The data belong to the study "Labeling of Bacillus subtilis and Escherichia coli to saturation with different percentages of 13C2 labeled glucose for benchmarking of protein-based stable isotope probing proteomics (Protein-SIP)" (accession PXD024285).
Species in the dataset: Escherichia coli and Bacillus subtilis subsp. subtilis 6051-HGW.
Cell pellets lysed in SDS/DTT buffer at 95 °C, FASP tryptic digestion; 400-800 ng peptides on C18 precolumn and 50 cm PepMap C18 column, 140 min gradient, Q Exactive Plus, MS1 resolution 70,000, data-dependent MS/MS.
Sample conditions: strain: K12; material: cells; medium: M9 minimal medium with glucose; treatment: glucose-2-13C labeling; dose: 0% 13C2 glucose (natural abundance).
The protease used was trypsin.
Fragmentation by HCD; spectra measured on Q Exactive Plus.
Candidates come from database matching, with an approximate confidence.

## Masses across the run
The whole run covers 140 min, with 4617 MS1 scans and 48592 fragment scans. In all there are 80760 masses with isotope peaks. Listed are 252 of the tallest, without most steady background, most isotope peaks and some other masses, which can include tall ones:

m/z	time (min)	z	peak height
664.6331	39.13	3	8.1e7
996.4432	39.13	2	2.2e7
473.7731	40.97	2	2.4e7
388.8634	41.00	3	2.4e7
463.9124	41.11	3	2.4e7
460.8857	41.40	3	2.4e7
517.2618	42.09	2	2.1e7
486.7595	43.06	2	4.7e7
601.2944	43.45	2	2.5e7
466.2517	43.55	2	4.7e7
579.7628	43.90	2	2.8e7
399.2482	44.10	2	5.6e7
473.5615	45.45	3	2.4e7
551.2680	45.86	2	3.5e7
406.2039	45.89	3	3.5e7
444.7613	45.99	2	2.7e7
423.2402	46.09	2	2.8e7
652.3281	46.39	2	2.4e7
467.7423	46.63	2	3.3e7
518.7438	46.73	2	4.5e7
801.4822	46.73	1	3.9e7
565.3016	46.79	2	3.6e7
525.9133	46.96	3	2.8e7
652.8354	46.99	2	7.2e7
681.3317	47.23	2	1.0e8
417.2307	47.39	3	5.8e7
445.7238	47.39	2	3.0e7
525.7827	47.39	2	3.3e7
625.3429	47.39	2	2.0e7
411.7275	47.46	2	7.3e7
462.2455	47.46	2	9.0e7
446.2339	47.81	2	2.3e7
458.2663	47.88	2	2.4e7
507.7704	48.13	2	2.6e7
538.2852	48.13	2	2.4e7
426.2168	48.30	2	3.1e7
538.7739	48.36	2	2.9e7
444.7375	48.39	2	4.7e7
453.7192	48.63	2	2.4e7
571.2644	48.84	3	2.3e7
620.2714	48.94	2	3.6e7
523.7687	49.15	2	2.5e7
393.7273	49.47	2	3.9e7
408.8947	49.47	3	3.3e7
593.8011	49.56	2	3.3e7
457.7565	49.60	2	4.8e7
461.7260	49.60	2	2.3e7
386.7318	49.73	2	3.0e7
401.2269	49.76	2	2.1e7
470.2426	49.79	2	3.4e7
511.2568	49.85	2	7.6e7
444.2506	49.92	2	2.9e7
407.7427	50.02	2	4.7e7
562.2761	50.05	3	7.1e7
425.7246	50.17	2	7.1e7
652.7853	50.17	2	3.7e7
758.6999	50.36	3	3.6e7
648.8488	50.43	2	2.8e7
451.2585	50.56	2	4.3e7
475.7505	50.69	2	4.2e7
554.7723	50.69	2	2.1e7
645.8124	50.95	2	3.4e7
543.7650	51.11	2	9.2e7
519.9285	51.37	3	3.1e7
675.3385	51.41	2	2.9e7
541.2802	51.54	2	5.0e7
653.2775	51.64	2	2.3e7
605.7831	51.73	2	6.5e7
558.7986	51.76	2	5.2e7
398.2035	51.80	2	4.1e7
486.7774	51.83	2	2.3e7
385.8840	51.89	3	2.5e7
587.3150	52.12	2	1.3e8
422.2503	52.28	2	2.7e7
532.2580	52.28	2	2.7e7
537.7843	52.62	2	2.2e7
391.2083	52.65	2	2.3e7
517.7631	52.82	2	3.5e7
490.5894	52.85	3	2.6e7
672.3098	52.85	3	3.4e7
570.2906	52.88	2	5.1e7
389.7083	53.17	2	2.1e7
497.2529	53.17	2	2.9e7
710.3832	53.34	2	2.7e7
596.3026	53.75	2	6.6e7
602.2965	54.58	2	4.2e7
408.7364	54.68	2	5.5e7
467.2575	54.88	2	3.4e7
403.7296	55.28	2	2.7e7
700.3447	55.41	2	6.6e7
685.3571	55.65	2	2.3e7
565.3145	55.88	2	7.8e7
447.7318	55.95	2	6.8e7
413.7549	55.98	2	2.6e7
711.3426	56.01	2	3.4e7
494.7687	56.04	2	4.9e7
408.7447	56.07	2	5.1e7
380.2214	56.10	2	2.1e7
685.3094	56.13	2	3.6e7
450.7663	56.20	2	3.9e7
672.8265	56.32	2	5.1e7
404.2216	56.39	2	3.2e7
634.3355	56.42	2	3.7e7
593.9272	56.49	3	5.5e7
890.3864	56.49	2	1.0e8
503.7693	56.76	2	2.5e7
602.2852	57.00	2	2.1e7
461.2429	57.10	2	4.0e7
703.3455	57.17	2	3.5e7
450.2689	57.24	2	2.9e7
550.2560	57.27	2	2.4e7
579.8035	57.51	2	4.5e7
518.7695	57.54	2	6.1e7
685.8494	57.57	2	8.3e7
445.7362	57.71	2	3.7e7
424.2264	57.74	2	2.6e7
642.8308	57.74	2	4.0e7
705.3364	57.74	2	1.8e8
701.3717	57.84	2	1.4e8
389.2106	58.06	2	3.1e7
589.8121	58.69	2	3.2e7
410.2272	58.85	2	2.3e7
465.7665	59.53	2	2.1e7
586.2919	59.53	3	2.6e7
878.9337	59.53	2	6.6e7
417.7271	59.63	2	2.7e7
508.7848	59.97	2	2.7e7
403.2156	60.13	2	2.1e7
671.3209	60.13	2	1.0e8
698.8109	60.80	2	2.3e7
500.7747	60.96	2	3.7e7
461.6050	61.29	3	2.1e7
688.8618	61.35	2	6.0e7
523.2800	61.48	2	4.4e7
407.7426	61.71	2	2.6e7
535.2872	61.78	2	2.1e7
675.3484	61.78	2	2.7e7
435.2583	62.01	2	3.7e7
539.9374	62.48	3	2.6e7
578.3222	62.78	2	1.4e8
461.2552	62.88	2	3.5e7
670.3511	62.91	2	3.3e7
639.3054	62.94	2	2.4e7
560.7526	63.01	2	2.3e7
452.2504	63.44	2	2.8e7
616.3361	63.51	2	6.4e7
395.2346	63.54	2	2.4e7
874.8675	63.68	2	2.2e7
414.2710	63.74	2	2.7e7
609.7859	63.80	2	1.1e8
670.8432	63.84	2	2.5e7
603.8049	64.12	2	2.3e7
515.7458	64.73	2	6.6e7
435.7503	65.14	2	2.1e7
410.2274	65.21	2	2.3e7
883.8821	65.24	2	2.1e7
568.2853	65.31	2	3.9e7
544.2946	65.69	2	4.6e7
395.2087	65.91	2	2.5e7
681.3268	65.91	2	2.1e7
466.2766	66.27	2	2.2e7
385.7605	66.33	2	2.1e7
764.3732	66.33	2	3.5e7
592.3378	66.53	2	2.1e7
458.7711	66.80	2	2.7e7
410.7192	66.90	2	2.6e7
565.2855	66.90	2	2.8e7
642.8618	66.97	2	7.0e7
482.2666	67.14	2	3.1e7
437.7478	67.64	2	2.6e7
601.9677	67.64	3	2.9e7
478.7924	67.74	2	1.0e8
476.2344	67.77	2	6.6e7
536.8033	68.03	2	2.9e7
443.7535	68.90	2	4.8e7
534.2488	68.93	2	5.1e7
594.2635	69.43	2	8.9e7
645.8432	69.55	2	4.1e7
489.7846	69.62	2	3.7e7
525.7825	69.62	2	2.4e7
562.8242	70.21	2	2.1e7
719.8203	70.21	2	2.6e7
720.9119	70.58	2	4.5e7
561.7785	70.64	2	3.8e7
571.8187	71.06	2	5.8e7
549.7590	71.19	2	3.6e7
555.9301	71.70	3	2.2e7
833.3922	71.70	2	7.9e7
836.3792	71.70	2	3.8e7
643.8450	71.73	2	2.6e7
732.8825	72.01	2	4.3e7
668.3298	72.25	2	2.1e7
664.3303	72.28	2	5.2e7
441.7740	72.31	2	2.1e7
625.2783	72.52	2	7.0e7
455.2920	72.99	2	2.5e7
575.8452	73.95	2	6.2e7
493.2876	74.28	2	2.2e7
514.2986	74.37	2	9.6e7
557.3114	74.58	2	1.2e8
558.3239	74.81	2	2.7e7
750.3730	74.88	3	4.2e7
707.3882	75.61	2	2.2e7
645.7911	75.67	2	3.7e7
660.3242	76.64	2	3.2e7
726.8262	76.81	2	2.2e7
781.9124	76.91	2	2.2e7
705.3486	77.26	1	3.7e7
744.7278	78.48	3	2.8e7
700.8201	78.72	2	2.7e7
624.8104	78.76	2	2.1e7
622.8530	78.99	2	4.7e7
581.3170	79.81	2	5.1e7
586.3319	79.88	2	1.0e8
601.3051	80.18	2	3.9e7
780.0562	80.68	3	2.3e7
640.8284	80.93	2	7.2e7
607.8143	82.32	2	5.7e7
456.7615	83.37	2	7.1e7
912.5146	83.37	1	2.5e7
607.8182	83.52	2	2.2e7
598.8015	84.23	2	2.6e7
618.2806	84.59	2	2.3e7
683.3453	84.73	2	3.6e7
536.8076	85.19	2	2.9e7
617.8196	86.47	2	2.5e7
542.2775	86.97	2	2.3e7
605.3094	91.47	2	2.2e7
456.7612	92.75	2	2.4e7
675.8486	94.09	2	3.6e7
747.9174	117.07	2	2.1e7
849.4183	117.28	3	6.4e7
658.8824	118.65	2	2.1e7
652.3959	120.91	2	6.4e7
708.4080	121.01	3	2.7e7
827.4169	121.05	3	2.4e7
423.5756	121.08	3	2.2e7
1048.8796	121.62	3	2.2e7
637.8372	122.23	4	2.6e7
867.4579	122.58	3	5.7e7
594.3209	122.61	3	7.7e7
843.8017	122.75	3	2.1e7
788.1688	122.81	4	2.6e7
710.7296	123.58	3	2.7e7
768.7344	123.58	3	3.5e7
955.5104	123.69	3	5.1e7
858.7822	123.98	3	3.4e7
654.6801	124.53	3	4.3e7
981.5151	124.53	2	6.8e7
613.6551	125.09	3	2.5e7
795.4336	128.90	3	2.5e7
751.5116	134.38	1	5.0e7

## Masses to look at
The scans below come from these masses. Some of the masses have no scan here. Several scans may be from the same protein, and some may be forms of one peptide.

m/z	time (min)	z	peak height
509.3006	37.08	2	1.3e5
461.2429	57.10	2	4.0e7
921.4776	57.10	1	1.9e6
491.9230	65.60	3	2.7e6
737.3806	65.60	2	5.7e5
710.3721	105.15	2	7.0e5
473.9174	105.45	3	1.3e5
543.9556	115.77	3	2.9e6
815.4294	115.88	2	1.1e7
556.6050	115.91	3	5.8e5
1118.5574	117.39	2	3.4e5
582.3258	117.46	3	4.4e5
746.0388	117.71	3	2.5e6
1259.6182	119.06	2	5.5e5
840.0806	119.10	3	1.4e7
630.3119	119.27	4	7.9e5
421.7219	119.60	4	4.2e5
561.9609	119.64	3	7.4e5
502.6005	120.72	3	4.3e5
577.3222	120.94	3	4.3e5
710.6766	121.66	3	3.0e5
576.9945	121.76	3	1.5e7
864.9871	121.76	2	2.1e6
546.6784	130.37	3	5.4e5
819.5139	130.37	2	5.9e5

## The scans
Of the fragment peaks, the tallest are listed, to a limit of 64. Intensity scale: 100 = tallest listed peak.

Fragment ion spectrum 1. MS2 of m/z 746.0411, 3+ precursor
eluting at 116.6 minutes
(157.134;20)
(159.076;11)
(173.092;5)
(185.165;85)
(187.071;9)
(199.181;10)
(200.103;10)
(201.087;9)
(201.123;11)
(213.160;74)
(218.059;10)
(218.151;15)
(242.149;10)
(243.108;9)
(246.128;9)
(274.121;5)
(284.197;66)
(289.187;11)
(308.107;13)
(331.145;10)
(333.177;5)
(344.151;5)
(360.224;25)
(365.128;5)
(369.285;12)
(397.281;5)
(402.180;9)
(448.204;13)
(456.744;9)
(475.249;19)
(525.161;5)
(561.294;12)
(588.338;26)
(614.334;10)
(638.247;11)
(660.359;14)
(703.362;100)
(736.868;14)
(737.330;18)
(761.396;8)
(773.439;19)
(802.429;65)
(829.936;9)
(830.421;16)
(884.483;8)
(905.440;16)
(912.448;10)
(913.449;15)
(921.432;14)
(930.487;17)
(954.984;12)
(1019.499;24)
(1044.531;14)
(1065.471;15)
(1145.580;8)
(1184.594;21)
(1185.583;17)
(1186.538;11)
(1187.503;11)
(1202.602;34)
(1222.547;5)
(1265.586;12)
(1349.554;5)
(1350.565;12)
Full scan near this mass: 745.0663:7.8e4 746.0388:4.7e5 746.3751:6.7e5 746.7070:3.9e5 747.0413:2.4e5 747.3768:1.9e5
Match: LVAIGC(cam)FC(cam)IGTNQVDLDAAAK, probability 99%
From: D-3-phosphoglycerate dehydrogenase (serA, P0A9T2)
Peak assignments: int(GT) at 159.08, a2 at 185.17, int(DA) at 187.07, y2-17 at 201.12, b2 at 213.16, int(GC(cam)) at 218.06, y2 at 218.15, int(AIG) at 242.15, int(NQ) at 243.11, int(C(cam)I-28) at 246.13, int(C(cam)I) at 274.12, b3 at 284.20, y3 at 289.19, int(C(cam)F) at 308.11, int(IGC(cam)) at 331.15, y4 at 360.22, int(GC(cam)F) at 365.13, a4 at 369.29, b4 at 397.28, int(AIGC(cam)) at 402.18, y9-18^2 at 456.74, y5 at 475.25, int(GC(cam)FC(cam)) at 525.16, y6 at 588.34, b6 at 614.33, y7 at 703.36, b7 at 761.40, y8 at 802.43, b8 at 921.43, y9 at 930.49, y10 at 1044.53, y11 at 1145.58, y12-18 at 1184.59, y12-17 at 1185.58, y12 at 1202.60

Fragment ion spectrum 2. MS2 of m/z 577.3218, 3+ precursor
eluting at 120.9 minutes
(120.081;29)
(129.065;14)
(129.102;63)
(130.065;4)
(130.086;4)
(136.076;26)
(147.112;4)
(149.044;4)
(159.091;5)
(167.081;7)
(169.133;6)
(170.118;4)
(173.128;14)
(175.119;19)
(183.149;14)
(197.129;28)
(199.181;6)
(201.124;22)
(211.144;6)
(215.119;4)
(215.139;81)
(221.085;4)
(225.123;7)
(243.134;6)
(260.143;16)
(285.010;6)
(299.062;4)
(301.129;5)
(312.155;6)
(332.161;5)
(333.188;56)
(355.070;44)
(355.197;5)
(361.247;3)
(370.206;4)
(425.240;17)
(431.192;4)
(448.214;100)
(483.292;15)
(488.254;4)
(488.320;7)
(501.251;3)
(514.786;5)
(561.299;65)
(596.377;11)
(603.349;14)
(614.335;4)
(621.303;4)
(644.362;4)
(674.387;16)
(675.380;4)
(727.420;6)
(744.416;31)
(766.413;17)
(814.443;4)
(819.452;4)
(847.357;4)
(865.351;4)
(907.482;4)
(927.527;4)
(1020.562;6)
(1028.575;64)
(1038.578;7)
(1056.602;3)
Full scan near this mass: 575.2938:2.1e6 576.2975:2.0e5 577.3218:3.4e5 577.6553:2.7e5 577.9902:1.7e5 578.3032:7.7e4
Match: EISLMKPGSLLIN(deam)ASR, probability 99%
From: D-3-phosphoglycerate dehydrogenase (serA, P0A9T2)
Peak assignments: int(IS-28) at 173.13, y1 at 175.12, int(IS) at 201.12, a2 at 215.14, b2-18 at 225.12, b2 at 243.13, int(MK) at 260.14, b3-18 at 312.16, int(SLM) at 332.16, y3 at 333.19, int(PGSL) at 355.20, int(KPGS) at 370.21, b4-18 at 425.24, y4-17 at 431.19, y4 at 448.21, y10^2 at 514.79, y5 at 561.30, y12^2 at 644.36, y6 at 674.39, y14^2 at 744.42, y10 at 1028.58

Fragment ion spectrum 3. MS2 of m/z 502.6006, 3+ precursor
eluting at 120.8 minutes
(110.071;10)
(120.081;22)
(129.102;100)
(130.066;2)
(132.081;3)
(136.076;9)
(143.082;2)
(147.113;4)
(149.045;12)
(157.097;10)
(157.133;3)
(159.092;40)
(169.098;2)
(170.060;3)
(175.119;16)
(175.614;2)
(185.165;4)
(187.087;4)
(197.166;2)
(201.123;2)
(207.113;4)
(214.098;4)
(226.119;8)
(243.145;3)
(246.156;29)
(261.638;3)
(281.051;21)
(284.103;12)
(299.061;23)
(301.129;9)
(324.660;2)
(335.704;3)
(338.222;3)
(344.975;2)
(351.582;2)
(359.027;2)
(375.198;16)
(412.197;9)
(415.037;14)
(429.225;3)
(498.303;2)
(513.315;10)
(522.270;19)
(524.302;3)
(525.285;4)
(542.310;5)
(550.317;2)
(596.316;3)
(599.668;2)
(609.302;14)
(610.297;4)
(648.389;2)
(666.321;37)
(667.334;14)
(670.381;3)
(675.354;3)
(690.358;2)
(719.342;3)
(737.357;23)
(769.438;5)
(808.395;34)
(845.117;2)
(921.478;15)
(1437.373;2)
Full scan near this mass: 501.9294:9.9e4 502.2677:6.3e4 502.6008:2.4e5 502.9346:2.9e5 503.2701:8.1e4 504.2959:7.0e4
Match: GVWNKLAAGSFEAR, probability 99%
From: D-3-phosphoglycerate dehydrogenase (serA, P0A9T2)
Peak assignments: immonium F at 120.08, a2 at 129.10, int(AA) at 143.08, b2 at 157.10, immonium W at 159.09, y1 at 175.12, int(NK) at 243.15, y2 at 246.16, y4^2 at 261.64, int(WN) at 301.13, y6-18^2 at 324.66, y3 at 375.20, int(WNK) at 429.23, y4 at 522.27, y10^2 at 525.29, int(WNKL) at 542.31, y5 at 609.30, y6 at 666.32, y12^2 at 675.35, y7-18 at 719.34, y7 at 737.36, b7 at 769.44, y8 at 808.40, y9 at 921.48

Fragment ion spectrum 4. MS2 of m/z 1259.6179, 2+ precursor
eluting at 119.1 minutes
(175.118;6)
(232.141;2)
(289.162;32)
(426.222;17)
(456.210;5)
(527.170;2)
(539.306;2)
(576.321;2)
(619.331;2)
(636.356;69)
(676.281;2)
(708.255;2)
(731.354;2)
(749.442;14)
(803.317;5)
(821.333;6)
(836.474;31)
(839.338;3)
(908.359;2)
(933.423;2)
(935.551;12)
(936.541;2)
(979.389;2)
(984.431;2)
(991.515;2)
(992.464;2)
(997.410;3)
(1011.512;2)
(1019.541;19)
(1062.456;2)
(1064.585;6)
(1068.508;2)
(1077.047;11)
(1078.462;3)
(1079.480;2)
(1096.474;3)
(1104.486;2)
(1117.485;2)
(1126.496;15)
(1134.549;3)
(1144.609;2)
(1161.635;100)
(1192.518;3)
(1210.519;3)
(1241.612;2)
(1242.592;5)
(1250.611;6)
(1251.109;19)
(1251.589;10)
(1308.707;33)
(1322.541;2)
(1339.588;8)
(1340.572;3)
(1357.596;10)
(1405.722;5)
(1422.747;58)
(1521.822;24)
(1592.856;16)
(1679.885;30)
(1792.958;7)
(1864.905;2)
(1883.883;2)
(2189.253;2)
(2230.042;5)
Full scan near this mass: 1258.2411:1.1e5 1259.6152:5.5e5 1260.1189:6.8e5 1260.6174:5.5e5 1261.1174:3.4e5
Match: YSDN(deam)GSTLSAVNFPEVSLPLHGGR, probability 95%
From: D-3-phosphoglycerate dehydrogenase (serA, P0A9T2)
Peak assignments: y1 at 175.12, y2 at 232.14, y3 at 289.16, y4 at 426.22, y5 at 539.31, y6-17 at 619.33, y6 at 636.36, b7-18 at 708.26, y7 at 749.44, b8-18 at 821.33, y8 at 836.47, b8 at 839.34, b9-18 at 908.36, y9 at 935.55, b10-18 at 979.39, b10 at 997.41, y20^2 at 1019.54, y10 at 1064.59, y21^2 at 1077.05, b11-18 at 1078.46, b11 at 1096.47, y22^2 at 1134.55, y11-17 at 1144.61, y11 at 1161.64, b12-18 at 1192.52, b12 at 1210.52, precursor-18^2 at 1250.61, precursor-17^2 at 1251.11, y12 at 1308.71, b13-18 at 1339.59, b13-17 at 1340.57, b13 at 1357.60, y13-17 at 1405.72, y13 at 1422.75, y14 at 1521.82, y15 at 1592.86, y16 at 1679.89, y17 at 1792.96, b21 at 2230.04

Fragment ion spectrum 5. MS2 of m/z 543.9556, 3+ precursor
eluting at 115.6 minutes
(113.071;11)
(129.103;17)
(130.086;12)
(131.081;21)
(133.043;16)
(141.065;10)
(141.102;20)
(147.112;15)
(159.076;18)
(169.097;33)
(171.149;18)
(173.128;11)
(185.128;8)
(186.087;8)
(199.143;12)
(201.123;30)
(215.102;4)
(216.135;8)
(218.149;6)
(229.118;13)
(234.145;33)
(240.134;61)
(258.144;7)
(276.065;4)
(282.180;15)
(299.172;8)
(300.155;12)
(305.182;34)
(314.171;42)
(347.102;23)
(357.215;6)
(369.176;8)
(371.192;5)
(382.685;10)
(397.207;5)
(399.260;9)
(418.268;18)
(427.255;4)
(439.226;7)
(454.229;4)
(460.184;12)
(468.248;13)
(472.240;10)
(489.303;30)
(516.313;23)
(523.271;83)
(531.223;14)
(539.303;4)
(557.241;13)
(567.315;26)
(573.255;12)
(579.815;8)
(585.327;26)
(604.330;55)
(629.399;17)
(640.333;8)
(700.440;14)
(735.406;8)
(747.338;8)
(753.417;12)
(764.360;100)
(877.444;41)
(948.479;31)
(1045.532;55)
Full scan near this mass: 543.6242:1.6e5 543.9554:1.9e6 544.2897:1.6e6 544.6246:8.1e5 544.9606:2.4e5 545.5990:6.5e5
Match: GTVVDIPALC(cam)DALASK, probability 99%
From: D-3-phosphoglycerate dehydrogenase (serA, P0A9T2)
Peak assignments: y1-18 at 129.10, y1-17 at 130.09, a2 at 131.08, immonium C(cam) at 133.04, b2-18 at 141.07, int(PA-28) at 141.10, y1 at 147.11, b2 at 159.08, int(PA) at 169.10, int(VV-28) at 171.15, int(AL) at 185.13, int(VV) at 199.14, y4-17^2 at 201.12, int(VD) at 215.10, y2-18 at 216.14, int(DI) at 229.12, y2 at 234.15, b3-18 at 240.13, b3 at 258.14, int(C(cam)D) at 276.07, int(IPA) at 282.18, int(DAL) at 300.16, y3 at 305.18, int(VVD) at 314.17, int(C(cam)DA) at 347.10, b4 at 357.22, int(DALA) at 371.19, y7^2 at 382.69, int(DIPA) at 397.21, y4 at 418.27, int(VVDI) at 427.26, y8^2 at 439.23, b5-18 at 454.23, int(ALC(cam)D) at 460.18, b5 at 472.24, y5 at 489.30, y10^2 at 523.27, int(PALC(cam)D) at 557.24, b6-18 at 567.32, y11^2 at 579.82, b6 at 585.33, y6 at 604.33, b8-18 at 735.41, y7-17 at 747.34, b8 at 753.42, y7 at 764.36, y8 at 877.44, y9 at 948.48, y10 at 1045.53

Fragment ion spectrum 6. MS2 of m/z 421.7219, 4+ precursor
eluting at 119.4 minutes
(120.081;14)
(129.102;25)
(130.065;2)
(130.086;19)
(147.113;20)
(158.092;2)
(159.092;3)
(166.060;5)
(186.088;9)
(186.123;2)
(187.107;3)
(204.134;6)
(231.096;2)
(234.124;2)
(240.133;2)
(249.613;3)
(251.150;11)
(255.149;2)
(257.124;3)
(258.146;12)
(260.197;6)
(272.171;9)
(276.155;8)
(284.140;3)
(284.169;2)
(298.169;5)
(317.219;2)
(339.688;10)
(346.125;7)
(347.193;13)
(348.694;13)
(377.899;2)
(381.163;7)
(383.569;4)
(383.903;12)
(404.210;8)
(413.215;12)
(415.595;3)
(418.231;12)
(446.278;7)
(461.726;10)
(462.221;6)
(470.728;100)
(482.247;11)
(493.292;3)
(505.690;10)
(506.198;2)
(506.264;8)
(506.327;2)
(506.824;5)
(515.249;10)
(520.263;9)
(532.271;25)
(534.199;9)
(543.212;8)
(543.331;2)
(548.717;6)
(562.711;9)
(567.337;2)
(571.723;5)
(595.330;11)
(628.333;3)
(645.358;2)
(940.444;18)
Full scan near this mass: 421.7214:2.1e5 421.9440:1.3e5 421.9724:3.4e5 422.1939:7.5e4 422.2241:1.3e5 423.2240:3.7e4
Match: SRTHLTEDVINAAEK, probability 99%
From: D-3-phosphoglycerate dehydrogenase (serA, P0A9T2)
Peak assignments: y1-18 at 129.10, y1-17 at 130.09, y1 at 147.11, int(NA-28) at 158.09, int(NA) at 186.09, int(TE) at 231.10, int(HL) at 251.15, int(NAA) at 257.12, y2-18 at 258.15, y2 at 276.16, b5^2 at 298.17, b6-18^2 at 339.69, int(TED) at 346.13, y3 at 347.19, b6^2 at 348.69, b7-18^2 at 404.21, b7^2 at 413.22, y4 at 418.23, b8-18^2 at 461.73, b8^2 at 470.73, b4 at 482.25, y5-17 at 515.25, b9^2 at 520.26, y5 at 532.27, a5 at 567.34, b5 at 595.33, y6-17 at 628.33, y6 at 645.36, b8 at 940.44

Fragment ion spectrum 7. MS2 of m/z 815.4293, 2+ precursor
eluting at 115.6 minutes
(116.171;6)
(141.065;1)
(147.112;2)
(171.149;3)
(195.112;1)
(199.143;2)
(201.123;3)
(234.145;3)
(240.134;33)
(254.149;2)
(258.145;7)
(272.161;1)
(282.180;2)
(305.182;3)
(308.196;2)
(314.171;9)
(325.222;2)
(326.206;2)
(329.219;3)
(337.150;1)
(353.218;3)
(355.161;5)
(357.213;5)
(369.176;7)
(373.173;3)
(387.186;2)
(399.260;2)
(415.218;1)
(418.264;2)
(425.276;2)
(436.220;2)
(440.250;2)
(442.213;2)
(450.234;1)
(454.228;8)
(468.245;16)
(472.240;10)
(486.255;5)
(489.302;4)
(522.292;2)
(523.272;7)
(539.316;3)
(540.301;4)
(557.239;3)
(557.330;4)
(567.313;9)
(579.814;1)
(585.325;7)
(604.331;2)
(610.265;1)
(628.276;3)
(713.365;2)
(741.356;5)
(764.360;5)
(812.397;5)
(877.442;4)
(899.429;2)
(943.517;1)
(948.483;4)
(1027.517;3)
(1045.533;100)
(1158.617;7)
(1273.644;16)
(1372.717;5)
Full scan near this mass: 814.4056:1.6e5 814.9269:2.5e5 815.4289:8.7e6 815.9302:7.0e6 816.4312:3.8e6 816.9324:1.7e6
Same neutral mass as scan 5, in a different charge state and at about the same time. The peaks in common include that scan's y5, y6, y7, y8, y9, y10, y10^2 and y11^2.
Match: GTVVDIPALC(cam)DALASK, probability 99%
From: D-3-phosphoglycerate dehydrogenase (serA, P0A9T2)
Peak assignments: b2-18 at 141.07, y1 at 147.11, int(VV-28) at 171.15, int(VV) at 199.14, int(TV) at 201.12, y2 at 234.15, b3-18 at 240.13, int(LAS-18) at 254.15, b3 at 258.15, int(LAS) at 272.16, int(IPA) at 282.18, y3 at 305.18, int(VVD) at 314.17, a4 at 329.22, b4 at 357.21, int(TVVD) at 415.22, y4 at 418.26, int(PALC(cam)) at 442.21, b5-18 at 454.23, b5 at 472.24, y5 at 489.30, y10^2 at 523.27, int(PALC(cam)D) at 557.24, a6 at 557.33, b6-18 at 567.31, y11^2 at 579.81, b6 at 585.33, y6 at 604.33, int(PALC(cam)DA) at 628.28, y7 at 764.36, y8 at 877.44, y9 at 948.48, y10-18 at 1027.52, y10 at 1045.53, y11 at 1158.62, y12 at 1273.64, y13 at 1372.72

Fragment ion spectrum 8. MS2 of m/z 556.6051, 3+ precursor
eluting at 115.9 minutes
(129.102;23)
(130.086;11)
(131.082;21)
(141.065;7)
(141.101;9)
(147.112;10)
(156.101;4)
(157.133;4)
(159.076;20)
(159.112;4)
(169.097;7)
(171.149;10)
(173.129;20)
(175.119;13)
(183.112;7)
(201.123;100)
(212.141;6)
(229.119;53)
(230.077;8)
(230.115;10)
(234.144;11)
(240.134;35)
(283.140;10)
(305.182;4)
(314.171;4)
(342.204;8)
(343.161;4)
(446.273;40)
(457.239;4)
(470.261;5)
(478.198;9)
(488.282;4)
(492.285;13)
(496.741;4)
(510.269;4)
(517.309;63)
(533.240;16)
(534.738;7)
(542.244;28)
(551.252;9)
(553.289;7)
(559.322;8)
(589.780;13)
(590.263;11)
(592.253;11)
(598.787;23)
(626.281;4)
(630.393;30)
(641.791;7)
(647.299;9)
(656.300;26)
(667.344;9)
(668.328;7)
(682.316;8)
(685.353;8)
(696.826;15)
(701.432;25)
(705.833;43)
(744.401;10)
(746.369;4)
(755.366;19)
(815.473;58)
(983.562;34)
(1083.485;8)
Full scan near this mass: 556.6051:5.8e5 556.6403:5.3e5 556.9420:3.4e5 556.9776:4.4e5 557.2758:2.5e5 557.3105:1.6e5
Compared with scan 5, the neutral mass is about 37.95 Da heavier. Shared peaks include that scan's b2, y1, y2 and y3. Moved by the same mass, divided by the ion's charge: that scan's y10 to 1083.49, y10^2 to 542.24, y11^2 to 598.79.
Match: GTVVDIPALC(cam)DALASK and a calcium ion in place of two protons (+37.947 Da), position not fixed by the fragments, probability 90%
From: D-3-phosphoglycerate dehydrogenase (serA, P0A9T2)
Peak assignments: y1-18 at 129.10, y1-17 at 130.09, a2 at 131.08, b2-18 at 141.07, int(PA-28) at 141.10, y1 at 147.11, b2 at 159.08, int(PA) at 169.10, y4-17^2 at 201.12, int(DI) at 229.12, y2 at 234.14, b3-18 at 240.13, y3 at 305.18, int(VVD) at 314.17, y10-18^2 at 533.24, y10^2 at 542.24, y11-18^2 at 589.78, y11-17^2 at 590.26, y11^2 at 598.79, y12-18^2 at 647.30, y12^2 at 656.30, y13-18^2 at 696.83, y13^2 at 705.83, y14-18^2 at 746.37, y14^2 at 755.37, y10 at 1083.49

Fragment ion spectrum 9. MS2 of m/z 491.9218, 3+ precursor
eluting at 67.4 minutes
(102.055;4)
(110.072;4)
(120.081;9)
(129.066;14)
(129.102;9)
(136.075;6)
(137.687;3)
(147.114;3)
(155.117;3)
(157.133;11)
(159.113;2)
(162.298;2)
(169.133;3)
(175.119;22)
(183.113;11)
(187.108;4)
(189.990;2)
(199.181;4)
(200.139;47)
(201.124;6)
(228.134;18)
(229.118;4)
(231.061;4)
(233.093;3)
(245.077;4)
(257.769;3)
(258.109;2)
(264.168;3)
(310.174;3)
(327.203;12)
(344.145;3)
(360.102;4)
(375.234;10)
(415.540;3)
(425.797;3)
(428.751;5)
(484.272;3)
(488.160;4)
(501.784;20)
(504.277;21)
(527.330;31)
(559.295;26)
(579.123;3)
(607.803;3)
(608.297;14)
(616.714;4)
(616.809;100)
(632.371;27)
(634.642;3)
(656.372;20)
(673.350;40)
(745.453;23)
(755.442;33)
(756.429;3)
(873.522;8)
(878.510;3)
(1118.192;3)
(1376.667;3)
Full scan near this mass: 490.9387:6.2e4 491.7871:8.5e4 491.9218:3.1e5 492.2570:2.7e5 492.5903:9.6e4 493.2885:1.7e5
Match: GALDDEQLKESIR, probability 99%
From: D-3-phosphoglycerate dehydrogenase (serA, P0A9T2)
Peak assignments: immonium E at 102.06, b2 at 129.07, y1 at 175.12, int(SI-18) at 183.11, int(SI) at 201.12, int(LD) at 229.12, int(DD) at 231.06, int(DE) at 245.08, int(EQ) at 258.11, int(LDD) at 344.15, int(DDE) at 360.10, y3 at 375.23, y7-17^2 at 428.75, int(DDEQ) at 488.16, y8^2 at 501.78, y4 at 504.28, y9^2 at 559.30, y10-18^2 at 607.80, y10-17^2 at 608.30, y10^2 at 616.81, y5 at 632.37, y11^2 at 673.35, y6 at 745.45, y7 at 873.52

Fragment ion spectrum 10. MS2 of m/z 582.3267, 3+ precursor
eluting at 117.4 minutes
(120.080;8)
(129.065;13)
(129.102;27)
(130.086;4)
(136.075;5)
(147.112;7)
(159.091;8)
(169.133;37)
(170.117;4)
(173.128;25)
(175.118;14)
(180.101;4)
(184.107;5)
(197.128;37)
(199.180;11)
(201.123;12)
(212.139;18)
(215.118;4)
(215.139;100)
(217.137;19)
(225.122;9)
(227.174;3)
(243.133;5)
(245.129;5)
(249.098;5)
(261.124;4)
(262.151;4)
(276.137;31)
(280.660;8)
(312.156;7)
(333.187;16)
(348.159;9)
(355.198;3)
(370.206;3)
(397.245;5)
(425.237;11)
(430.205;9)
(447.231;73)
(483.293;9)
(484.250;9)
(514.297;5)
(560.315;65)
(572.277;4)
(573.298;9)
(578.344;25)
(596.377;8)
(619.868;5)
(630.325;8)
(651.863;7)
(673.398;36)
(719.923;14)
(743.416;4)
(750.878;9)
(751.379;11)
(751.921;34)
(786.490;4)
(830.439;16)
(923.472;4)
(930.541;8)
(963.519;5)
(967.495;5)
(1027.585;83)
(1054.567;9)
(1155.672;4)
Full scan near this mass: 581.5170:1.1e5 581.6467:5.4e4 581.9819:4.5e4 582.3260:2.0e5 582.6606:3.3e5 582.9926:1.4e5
Relative to scan 2, this peptide measures about 15.01 Da heavier. The peaks in common include scan 2's b2, y1 and y3. Shifted by that mass, divided by the ion's charge: that scan's y12^2 to 651.86, y14^2 to 751.92.
Match: EISLM(ox)KPGSLLINASR, probability 99%
From: D-3-phosphoglycerate dehydrogenase (serA, P0A9T2)
Peak assignments: int(IS-28) at 173.13, y1 at 175.12, int(LL-28) at 199.18, int(IS) at 201.12, a2 at 215.14, b2-18 at 225.12, int(LL) at 227.17, b2 at 243.13, int(LM(ox)) at 261.12, y2 at 262.15, int(M(ox)K) at 276.14, y5^2 at 280.66, b3-18 at 312.16, y3 at 333.19, int(SLM(ox)) at 348.16, int(PGSL) at 355.20, int(KPGS) at 370.21, b4-18 at 425.24, y4-17 at 430.21, y4 at 447.23, y10^2 at 514.30, y5 at 560.32, b5-18 at 572.28, y11^2 at 578.34, y12^2 at 651.86, y6 at 673.40, y14-64^2 at 719.92, y14^2 at 751.92, y9 at 930.54, y10 at 1027.59, b10-18 at 1054.57, y11 at 1155.67

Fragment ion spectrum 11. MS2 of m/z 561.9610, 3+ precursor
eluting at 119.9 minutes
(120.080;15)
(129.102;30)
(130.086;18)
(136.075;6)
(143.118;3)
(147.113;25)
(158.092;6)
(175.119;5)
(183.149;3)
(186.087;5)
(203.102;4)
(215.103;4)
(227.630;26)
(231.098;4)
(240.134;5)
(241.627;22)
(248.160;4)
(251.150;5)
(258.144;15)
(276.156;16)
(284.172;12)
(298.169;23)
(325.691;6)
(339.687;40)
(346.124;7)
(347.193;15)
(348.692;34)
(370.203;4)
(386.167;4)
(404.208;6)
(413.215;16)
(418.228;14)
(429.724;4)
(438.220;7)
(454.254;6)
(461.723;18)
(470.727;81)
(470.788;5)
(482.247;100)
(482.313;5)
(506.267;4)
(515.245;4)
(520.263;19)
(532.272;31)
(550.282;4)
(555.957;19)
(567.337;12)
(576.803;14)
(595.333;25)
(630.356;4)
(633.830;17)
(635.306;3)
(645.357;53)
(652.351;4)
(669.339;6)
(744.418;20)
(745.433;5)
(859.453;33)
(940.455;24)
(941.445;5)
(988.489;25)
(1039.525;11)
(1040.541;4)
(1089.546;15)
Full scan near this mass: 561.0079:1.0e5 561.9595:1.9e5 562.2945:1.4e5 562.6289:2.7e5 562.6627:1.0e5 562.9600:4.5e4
The same neutral mass as scan 6, at another charge and at about the same time. Shared peaks include scan 6's b8^2, b9^2, y1, y2, y3, y4, y5 and y6.
Match: SRTHLTEDVINAAEK, probability 99%
From: D-3-phosphoglycerate dehydrogenase (serA, P0A9T2)
Peak assignments: y1-18 at 129.10, y1-17 at 130.09, y1 at 147.11, int(NA-28) at 158.09, int(NA) at 186.09, int(TE-28) at 203.10, int(DV) at 215.10, int(TE) at 231.10, b4^2 at 241.63, int(HL) at 251.15, y2-18 at 258.14, y2 at 276.16, b5^2 at 298.17, b6-18^2 at 339.69, int(TED) at 346.12, y3 at 347.19, b6^2 at 348.69, int(NAAE) at 386.17, b7-18^2 at 404.21, b7^2 at 413.22, y4 at 418.23, a4 at 454.25, b8-18^2 at 461.72, b8^2 at 470.73, b4 at 482.25, y5-17 at 515.25, b9^2 at 520.26, y5 at 532.27, precursor-18^3 at 555.96, a5 at 567.34, b10^2 at 576.80, b5 at 595.33, b11^2 at 633.83, y6 at 645.36, b12^2 at 669.34, y7 at 744.42, y8 at 859.45, b8 at 940.46, y9 at 988.49, b9 at 1039.53, y10 at 1089.55

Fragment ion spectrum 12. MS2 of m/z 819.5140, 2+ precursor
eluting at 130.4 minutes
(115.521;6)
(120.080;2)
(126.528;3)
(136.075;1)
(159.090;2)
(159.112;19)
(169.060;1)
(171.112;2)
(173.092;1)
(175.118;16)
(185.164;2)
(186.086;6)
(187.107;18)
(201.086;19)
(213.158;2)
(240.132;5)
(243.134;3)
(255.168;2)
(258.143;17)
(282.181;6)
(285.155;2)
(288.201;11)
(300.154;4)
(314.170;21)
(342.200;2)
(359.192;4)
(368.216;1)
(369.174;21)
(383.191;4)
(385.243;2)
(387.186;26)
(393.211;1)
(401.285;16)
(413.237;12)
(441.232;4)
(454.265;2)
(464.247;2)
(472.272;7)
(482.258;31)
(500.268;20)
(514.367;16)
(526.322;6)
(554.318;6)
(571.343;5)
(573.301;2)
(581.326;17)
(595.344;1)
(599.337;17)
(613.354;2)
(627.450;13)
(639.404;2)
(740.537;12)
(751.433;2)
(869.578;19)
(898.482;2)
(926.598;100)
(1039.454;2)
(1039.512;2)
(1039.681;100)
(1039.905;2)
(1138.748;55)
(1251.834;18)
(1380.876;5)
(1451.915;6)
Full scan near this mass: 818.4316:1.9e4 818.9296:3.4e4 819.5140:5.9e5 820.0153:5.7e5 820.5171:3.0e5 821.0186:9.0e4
Match: SVAELVIGELLLLLR, probability 99%
From: D-3-phosphoglycerate dehydrogenase (serA, P0A9T2)
Peak assignments: a2 at 159.11, int(VA) at 171.11, int(AE-28) at 173.09, y1 at 175.12, int(LV-28) at 185.16, b2 at 187.11, int(AE) at 201.09, int(LV) at 213.16, b3-18 at 240.13, int(EL) at 243.13, b3 at 258.14, y2 at 288.20, int(VAE) at 300.15, int(AEL) at 314.17, int(ELV) at 342.20, a4 at 359.19, b4-18 at 369.17, b4 at 387.19, y3 at 401.29, int(VAEL) at 413.24, a5 at 472.27, b5-18 at 482.26, b5 at 500.27, y4 at 514.37, a6 at 571.34, b6-18 at 581.33, b6 at 599.34, y5 at 627.45, y6 at 740.54, b8-18 at 751.43, y7 at 869.58, b9 at 898.48, y8 at 926.60, y9 at 1039.68, y10 at 1138.75, y11 at 1251.83, y12 at 1380.88, y13 at 1451.92

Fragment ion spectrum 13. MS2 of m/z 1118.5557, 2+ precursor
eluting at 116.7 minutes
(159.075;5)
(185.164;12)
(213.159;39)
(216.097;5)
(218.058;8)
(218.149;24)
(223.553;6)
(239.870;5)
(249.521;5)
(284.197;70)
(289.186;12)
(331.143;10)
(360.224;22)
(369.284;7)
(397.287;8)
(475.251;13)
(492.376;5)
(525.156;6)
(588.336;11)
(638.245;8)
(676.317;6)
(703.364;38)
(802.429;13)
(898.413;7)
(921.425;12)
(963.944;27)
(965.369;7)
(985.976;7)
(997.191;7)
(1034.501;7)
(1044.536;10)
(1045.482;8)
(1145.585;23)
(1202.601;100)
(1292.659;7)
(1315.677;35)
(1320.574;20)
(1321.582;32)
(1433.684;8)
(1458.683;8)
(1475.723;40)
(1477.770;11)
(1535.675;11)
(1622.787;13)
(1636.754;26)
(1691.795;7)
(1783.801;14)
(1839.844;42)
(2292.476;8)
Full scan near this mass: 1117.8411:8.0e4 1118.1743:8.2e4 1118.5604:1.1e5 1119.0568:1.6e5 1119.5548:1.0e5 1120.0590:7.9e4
Same neutral mass as scan 1, in a different charge state and at about the same time. Recurring here: scan 1's y4, y5, y6, y7, y8, y10, y11 and y12.
Match: LVAIGC(cam)FC(cam)IGTNQVDLDAAAK, probability 99%
From: D-3-phosphoglycerate dehydrogenase (serA, P0A9T2)
Peak assignments: int(GT) at 159.08, a2 at 185.16, b2 at 213.16, int(TN) at 216.10, int(GC(cam)) at 218.06, y2 at 218.15, b3 at 284.20, y3 at 289.19, int(IGC(cam)) at 331.14, y4 at 360.22, a4 at 369.28, b4 at 397.29, y5 at 475.25, int(GC(cam)FC(cam)) at 525.16, y6 at 588.34, y7 at 703.36, y8 at 802.43, b8 at 921.43, b9 at 1034.50, y10 at 1044.54, y11 at 1145.59, y12 at 1202.60, y13 at 1315.68, y14-17 at 1458.68, y14 at 1475.72, y15 at 1622.79, y17 at 1839.84

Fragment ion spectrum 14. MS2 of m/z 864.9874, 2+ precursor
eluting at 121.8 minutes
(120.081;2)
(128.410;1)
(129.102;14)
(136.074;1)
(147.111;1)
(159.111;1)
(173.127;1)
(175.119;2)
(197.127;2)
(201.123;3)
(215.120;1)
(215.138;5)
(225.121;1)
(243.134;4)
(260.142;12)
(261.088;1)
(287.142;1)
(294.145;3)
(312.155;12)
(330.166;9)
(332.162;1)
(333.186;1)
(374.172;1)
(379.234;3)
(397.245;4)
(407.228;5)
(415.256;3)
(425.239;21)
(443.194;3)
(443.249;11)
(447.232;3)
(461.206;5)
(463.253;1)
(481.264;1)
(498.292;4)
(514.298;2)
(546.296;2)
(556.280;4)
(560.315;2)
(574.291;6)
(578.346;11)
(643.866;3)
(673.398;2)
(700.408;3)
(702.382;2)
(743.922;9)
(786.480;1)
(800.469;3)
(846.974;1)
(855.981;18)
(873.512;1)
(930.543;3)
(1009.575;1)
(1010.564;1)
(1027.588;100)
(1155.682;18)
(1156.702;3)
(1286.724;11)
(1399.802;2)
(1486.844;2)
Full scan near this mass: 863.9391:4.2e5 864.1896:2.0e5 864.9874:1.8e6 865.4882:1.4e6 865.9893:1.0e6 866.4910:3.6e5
Relative to scan 2, this peptide measures about 0.98 Da lighter. The peaks in common include that scan's b2, y1 and y3. Shifted by that mass, divided by the ion's charge: that scan's y4 to 447.23, y5 to 560.32, y6 to 673.40, y10 to 1027.59, y10^2 to 514.30.
Match: EISLMKPGSLLINASR, probability 99%
From: D-3-phosphoglycerate dehydrogenase (serA, P0A9T2)
Peak assignments: int(IS-28) at 173.13, y1 at 175.12, int(IS) at 201.12, a2 at 215.14, b2-18 at 225.12, b2 at 243.13, int(MK) at 260.14, b3-18 at 312.16, b3 at 330.17, int(SLM) at 332.16, y3 at 333.19, a4 at 415.26, b4-18 at 425.24, b4 at 443.25, y4 at 447.23, y10^2 at 514.30, a5 at 546.30, b5-18 at 556.28, y5 at 560.32, b5 at 574.29, y11^2 at 578.35, y12^2 at 643.87, y6 at 673.40, y13^2 at 700.41, b6 at 702.38, y14^2 at 743.92, y7 at 786.48, y15^2 at 800.47, precursor-18^2 at 855.98, y8 at 873.51, y9 at 930.54, y10-18 at 1009.58, y10-17 at 1010.56, y10 at 1027.59, y11 at 1155.68, y12 at 1286.72, y13 at 1399.80, y14 at 1486.84

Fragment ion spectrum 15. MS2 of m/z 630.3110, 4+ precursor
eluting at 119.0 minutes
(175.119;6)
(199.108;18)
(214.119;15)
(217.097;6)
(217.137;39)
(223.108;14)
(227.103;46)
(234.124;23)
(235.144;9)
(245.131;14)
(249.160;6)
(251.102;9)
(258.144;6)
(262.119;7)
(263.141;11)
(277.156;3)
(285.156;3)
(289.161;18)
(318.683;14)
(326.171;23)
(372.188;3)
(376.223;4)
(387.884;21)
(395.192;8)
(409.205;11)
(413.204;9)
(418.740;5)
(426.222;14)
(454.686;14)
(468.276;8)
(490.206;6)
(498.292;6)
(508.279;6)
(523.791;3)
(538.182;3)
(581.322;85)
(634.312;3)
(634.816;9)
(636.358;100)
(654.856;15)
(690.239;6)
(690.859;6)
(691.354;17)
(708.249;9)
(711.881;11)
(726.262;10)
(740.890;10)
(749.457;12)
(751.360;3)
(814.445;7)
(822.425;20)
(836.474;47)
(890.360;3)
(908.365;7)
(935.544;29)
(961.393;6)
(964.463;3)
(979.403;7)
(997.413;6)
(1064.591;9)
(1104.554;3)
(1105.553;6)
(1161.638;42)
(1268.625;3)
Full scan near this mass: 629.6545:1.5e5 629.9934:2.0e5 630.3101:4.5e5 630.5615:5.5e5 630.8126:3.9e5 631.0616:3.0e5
The same neutral mass as scan 4, at another charge and at about the same time. Shared peaks include that scan's y1, y3, y4, y6, y8, y9, y10 and y11.
Match: YSDN(deam)GSTLSAVNFPEVSLPLHGGR, probability 95%
From: D-3-phosphoglycerate dehydrogenase (serA, P0A9T2)
Peak assignments: y1 at 175.12, int(PE-28) at 199.11, int(VN) at 214.12, a2 at 223.11, int(PE) at 227.10, int(NF-28) at 234.12, b2 at 251.10, int(SAV) at 258.14, int(NF) at 262.12, int(AVN) at 285.16, y3 at 289.16, y6^2 at 318.68, int(PEV) at 326.17, int(SAVN) at 372.19, y11^3 at 387.88, int(PEVS) at 413.20, y8^2 at 418.74, y4 at 426.22, y9^2 at 468.28, y10-18^2 at 523.79, b5 at 538.18, y11^2 at 581.32, y6 at 636.36, y12^2 at 654.86, b7-18 at 708.25, y13^2 at 711.88, b7 at 726.26, y8 at 836.47, b9-18 at 908.37, y9 at 935.54, b10-18 at 979.40, b10 at 997.41, y10 at 1064.59, y11 at 1161.64

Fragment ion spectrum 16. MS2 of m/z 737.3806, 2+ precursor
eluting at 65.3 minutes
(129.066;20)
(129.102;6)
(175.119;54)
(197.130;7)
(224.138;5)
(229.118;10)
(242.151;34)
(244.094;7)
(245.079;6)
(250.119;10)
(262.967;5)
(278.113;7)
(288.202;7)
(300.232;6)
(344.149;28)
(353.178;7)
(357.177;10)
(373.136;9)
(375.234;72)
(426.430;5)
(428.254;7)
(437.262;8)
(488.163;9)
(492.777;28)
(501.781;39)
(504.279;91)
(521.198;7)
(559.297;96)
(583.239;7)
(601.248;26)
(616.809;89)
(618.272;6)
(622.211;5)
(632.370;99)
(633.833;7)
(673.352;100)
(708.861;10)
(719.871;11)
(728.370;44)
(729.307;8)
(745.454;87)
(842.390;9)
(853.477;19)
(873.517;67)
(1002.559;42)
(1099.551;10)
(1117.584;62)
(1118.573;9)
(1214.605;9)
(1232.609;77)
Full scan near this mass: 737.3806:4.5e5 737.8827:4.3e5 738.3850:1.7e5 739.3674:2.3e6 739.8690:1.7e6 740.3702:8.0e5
Same neutral mass as scan 9, at another charge, but 2 min earlier. Recurring here: that scan's y4, y5, y6, y7, y8^2, y9^2, y10^2 and y11^2.
Match: GALDDEQLKESIR, probability 99%
From: D-3-phosphoglycerate dehydrogenase (serA, P0A9T2)
Peak assignments: b2 at 129.07, y1 at 175.12, b3-18 at 224.14, int(LD) at 229.12, b3 at 242.15, int(DE) at 245.08, y2 at 288.20, b4 at 357.18, int(DEQ) at 373.14, y3 at 375.23, y7-18^2 at 428.25, y7^2 at 437.26, int(DDEQ) at 488.16, y8-18^2 at 492.78, y8^2 at 501.78, y4 at 504.28, y9^2 at 559.30, b6-18 at 583.24, b6 at 601.25, y10^2 at 616.81, y5 at 632.37, y11^2 at 673.35, precursor-18^2 at 728.37, b7 at 729.31, y6 at 745.45, b8 at 842.39, y7 at 873.52, y8 at 1002.56, y9 at 1117.58, y10-18 at 1214.61, y10 at 1232.61

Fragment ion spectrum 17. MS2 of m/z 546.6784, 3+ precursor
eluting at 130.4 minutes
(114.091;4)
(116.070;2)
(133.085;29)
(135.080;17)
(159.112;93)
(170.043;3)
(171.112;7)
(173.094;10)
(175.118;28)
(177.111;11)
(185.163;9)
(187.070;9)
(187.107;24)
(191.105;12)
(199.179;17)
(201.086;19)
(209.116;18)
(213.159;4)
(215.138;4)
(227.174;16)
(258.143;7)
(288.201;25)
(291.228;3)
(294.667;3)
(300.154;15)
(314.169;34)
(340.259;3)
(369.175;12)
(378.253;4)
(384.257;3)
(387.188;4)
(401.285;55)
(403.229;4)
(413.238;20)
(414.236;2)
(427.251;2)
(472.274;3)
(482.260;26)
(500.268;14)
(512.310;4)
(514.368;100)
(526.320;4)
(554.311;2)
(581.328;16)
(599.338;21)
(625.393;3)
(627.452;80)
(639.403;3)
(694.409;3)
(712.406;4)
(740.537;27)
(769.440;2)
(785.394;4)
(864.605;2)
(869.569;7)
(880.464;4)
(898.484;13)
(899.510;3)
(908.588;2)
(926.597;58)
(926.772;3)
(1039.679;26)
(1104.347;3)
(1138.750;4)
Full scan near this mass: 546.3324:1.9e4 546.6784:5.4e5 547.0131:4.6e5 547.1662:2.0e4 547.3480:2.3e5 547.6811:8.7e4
The same neutral mass as scan 12, in a different charge state and at about the same time. The peaks in common include that scan's y3, y4, y5, y6, y7, y8, y9 and y10.
Match: SVAELVIGELLLLLR, probability 99%
From: D-3-phosphoglycerate dehydrogenase (serA, P0A9T2)
Peak assignments: a2 at 159.11, int(VA) at 171.11, y1 at 175.12, int(LV-28) at 185.16, int(GE) at 187.07, b2 at 187.11, int(LL-28) at 199.18, int(AE) at 201.09, int(LV) at 213.16, int(LL) at 227.17, b3 at 258.14, y2 at 288.20, int(VAE) at 300.15, int(AEL) at 314.17, int(LLL) at 340.26, b4-18 at 369.18, y3-17 at 384.26, b4 at 387.19, y3 at 401.29, int(VAEL) at 413.24, a5 at 472.27, b5-18 at 482.26, b5 at 500.27, y4 at 514.37, b6-18 at 581.33, b6 at 599.34, y5 at 627.45, b7-18 at 694.41, y6 at 740.54, b8 at 769.44, y7 at 869.57, b9-18 at 880.46, b9 at 898.48, y8-18 at 908.59, y8 at 926.60, y9 at 1039.68, y10 at 1138.75

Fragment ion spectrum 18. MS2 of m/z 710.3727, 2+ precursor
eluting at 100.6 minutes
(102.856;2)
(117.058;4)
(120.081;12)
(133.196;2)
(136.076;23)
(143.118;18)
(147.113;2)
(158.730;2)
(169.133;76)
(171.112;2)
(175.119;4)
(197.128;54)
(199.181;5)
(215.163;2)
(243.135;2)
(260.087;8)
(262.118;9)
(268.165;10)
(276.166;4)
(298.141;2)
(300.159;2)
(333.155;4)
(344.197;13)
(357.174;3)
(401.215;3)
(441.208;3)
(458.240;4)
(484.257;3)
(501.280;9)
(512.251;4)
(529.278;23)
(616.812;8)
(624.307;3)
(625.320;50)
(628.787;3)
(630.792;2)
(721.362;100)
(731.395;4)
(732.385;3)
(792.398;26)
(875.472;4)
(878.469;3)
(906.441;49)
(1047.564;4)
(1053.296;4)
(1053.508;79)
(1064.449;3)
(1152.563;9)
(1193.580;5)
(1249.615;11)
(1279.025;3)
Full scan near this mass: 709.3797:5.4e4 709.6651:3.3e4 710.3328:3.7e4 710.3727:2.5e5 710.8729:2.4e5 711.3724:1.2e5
Match: GIPVFNAPFSNTR, probability 99%
From: D-3-phosphoglycerate dehydrogenase (serA, P0A9T2)
Peak assignments: immonium F at 120.08, a2 at 143.12, int(PV-28) at 169.13, b2 at 171.11, y1 at 175.12, int(PV) at 197.13, int(FN) at 262.12, b3 at 268.17, y2 at 276.17, int(FNA) at 333.16, int(PVF) at 344.20, int(PVFN) at 458.24, int(PVFNA) at 529.28, y5 at 624.31, y11^2 at 625.32, y6 at 721.36, y7 at 792.40, y8 at 906.44, y9 at 1053.51

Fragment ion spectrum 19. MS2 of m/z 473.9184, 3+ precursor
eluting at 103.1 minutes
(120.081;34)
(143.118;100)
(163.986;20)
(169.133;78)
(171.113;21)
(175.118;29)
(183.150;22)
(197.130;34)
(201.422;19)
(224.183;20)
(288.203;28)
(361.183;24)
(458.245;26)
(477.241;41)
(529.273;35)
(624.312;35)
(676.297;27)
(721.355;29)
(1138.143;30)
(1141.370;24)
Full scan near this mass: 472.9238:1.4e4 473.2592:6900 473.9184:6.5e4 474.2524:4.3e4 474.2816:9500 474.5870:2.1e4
Same neutral mass as scan 18, in a different charge state, but 3 min later. Shared peaks include that scan's b2, y1, y5 and y6.
Match: GIPVFNAPFSNTR, probability 90%
From: D-3-phosphoglycerate dehydrogenase (serA, P0A9T2)
Peak assignments: immonium F at 120.08, a2 at 143.12, int(PV-28) at 169.13, b2 at 171.11, y1 at 175.12, int(PV) at 197.13, y6^2 at 361.18, y4 at 477.24, int(PVFNA) at 529.27, y5 at 624.31, y6 at 721.36

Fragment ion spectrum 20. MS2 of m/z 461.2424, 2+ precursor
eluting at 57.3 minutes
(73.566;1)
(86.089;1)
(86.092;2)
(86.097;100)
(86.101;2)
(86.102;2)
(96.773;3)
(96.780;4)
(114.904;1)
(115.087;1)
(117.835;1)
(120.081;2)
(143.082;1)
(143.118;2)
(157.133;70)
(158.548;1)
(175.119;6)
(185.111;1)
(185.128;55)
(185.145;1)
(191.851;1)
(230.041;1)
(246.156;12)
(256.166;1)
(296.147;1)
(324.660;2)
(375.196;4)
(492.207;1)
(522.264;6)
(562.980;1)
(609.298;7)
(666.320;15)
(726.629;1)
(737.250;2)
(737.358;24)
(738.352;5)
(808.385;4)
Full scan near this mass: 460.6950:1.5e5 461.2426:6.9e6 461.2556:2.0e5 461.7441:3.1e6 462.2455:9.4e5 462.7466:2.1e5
Relative to scan 3, this peptide measures about 584.31 Da lighter. Shared peaks include scan 3's y1, y2, y3, y4, y5, y6 and y7. Shifted by that mass: that scan's b7 to 185.13 (b2 here).
Match: LAAGSFEAR, probability 99%
From: D-3-phosphoglycerate dehydrogenase (serA, P0A9T2)
Peak assignments: immonium L/I at 86.10, int(AA-28) at 115.09, immonium F at 120.08, int(AA) at 143.08, a2 at 157.13, y1 at 175.12, b2 at 185.13, y2 at 246.16, b3 at 256.17, y5-18^2 at 296.15, y6-18^2 at 324.66, y3 at 375.20, y4 at 522.26, y5 at 609.30, y6 at 666.32, y7 at 737.36

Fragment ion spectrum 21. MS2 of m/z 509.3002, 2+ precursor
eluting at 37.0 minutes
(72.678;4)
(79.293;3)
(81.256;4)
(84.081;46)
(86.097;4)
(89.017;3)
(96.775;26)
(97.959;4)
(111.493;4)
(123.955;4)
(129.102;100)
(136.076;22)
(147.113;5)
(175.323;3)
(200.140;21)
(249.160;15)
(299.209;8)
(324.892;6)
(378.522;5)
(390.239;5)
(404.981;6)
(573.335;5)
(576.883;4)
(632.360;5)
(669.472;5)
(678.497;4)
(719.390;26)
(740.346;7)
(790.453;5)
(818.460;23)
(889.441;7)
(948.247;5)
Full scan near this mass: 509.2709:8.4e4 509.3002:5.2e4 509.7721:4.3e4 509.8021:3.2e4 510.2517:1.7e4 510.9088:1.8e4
Match: AKVSLEKDK, probability 99%
From: D-3-phosphoglycerate dehydrogenase (serA, P0A9T2)
Peak assignments: immonium K-17 at 84.08, immonium L/I at 86.10, y1-18 at 129.10, y1 at 147.11, b2 at 200.14, b3 at 299.21, y3 at 390.24, y5 at 632.36, y6 at 719.39, y7 at 818.46

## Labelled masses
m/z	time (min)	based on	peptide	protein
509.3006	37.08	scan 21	AKVSLEKDK	serA
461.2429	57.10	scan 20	LAAGSFEAR	serA
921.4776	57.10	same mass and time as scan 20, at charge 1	LAAGSFEAR	serA
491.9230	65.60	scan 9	GALDDEQLKESIR	serA
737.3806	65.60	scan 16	GALDDEQLKESIR	serA
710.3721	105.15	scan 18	GIPVFNAPFSNTR	serA
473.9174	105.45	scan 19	GIPVFNAPFSNTR	serA
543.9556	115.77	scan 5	GTVVDIPALC(cam)DALASK	serA
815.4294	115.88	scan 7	GTVVDIPALC(cam)DALASK	serA
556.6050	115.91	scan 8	GTVVDIPALC(cam)DALASK with a calcium ion in place of two protons (+37.947 Da) (unlocalised)	serA
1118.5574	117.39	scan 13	LVAIGC(cam)FC(cam)IGTNQVDLDAAAK	serA
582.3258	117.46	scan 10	EISLM(ox)KPGSLLINASR	serA
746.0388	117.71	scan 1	LVAIGC(cam)FC(cam)IGTNQVDLDAAAK	serA
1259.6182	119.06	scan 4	YSDN(deam)GSTLSAVNFPEVSLPLHGGR	serA
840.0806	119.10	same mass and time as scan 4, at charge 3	YSDN(deam)GSTLSAVNFPEVSLPLHGGR	serA
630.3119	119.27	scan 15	YSDN(deam)GSTLSAVNFPEVSLPLHGGR	serA
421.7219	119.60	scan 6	SRTHLTEDVINAAEK	serA
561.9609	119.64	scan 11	SRTHLTEDVINAAEK	serA
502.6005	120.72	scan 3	GVWNKLAAGSFEAR	serA
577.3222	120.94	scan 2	EISLMKPGSLLIN(deam)ASR	serA
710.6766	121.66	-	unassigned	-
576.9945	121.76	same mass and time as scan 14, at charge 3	EISLMKPGSLLINASR	serA
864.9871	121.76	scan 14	EISLMKPGSLLINASR	serA
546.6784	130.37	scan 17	SVAELVIGELLLLLR	serA
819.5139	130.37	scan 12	SVAELVIGELLLLLR	serA

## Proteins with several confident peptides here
- Scans 1, 2, 3, 4, 5, 6, 7, 8, 9, 10, 11, 12, 13, 14, 15, 16, 17, 18, 19, 20 and 21: 11 peptides of D-3-phosphoglycerate dehydrogenase (serA, P0A9T2). These scans cover residues 2-10, 40-52, 61-96, 98-125, 137-150, 225-256 and 315-338 of its 410 residues.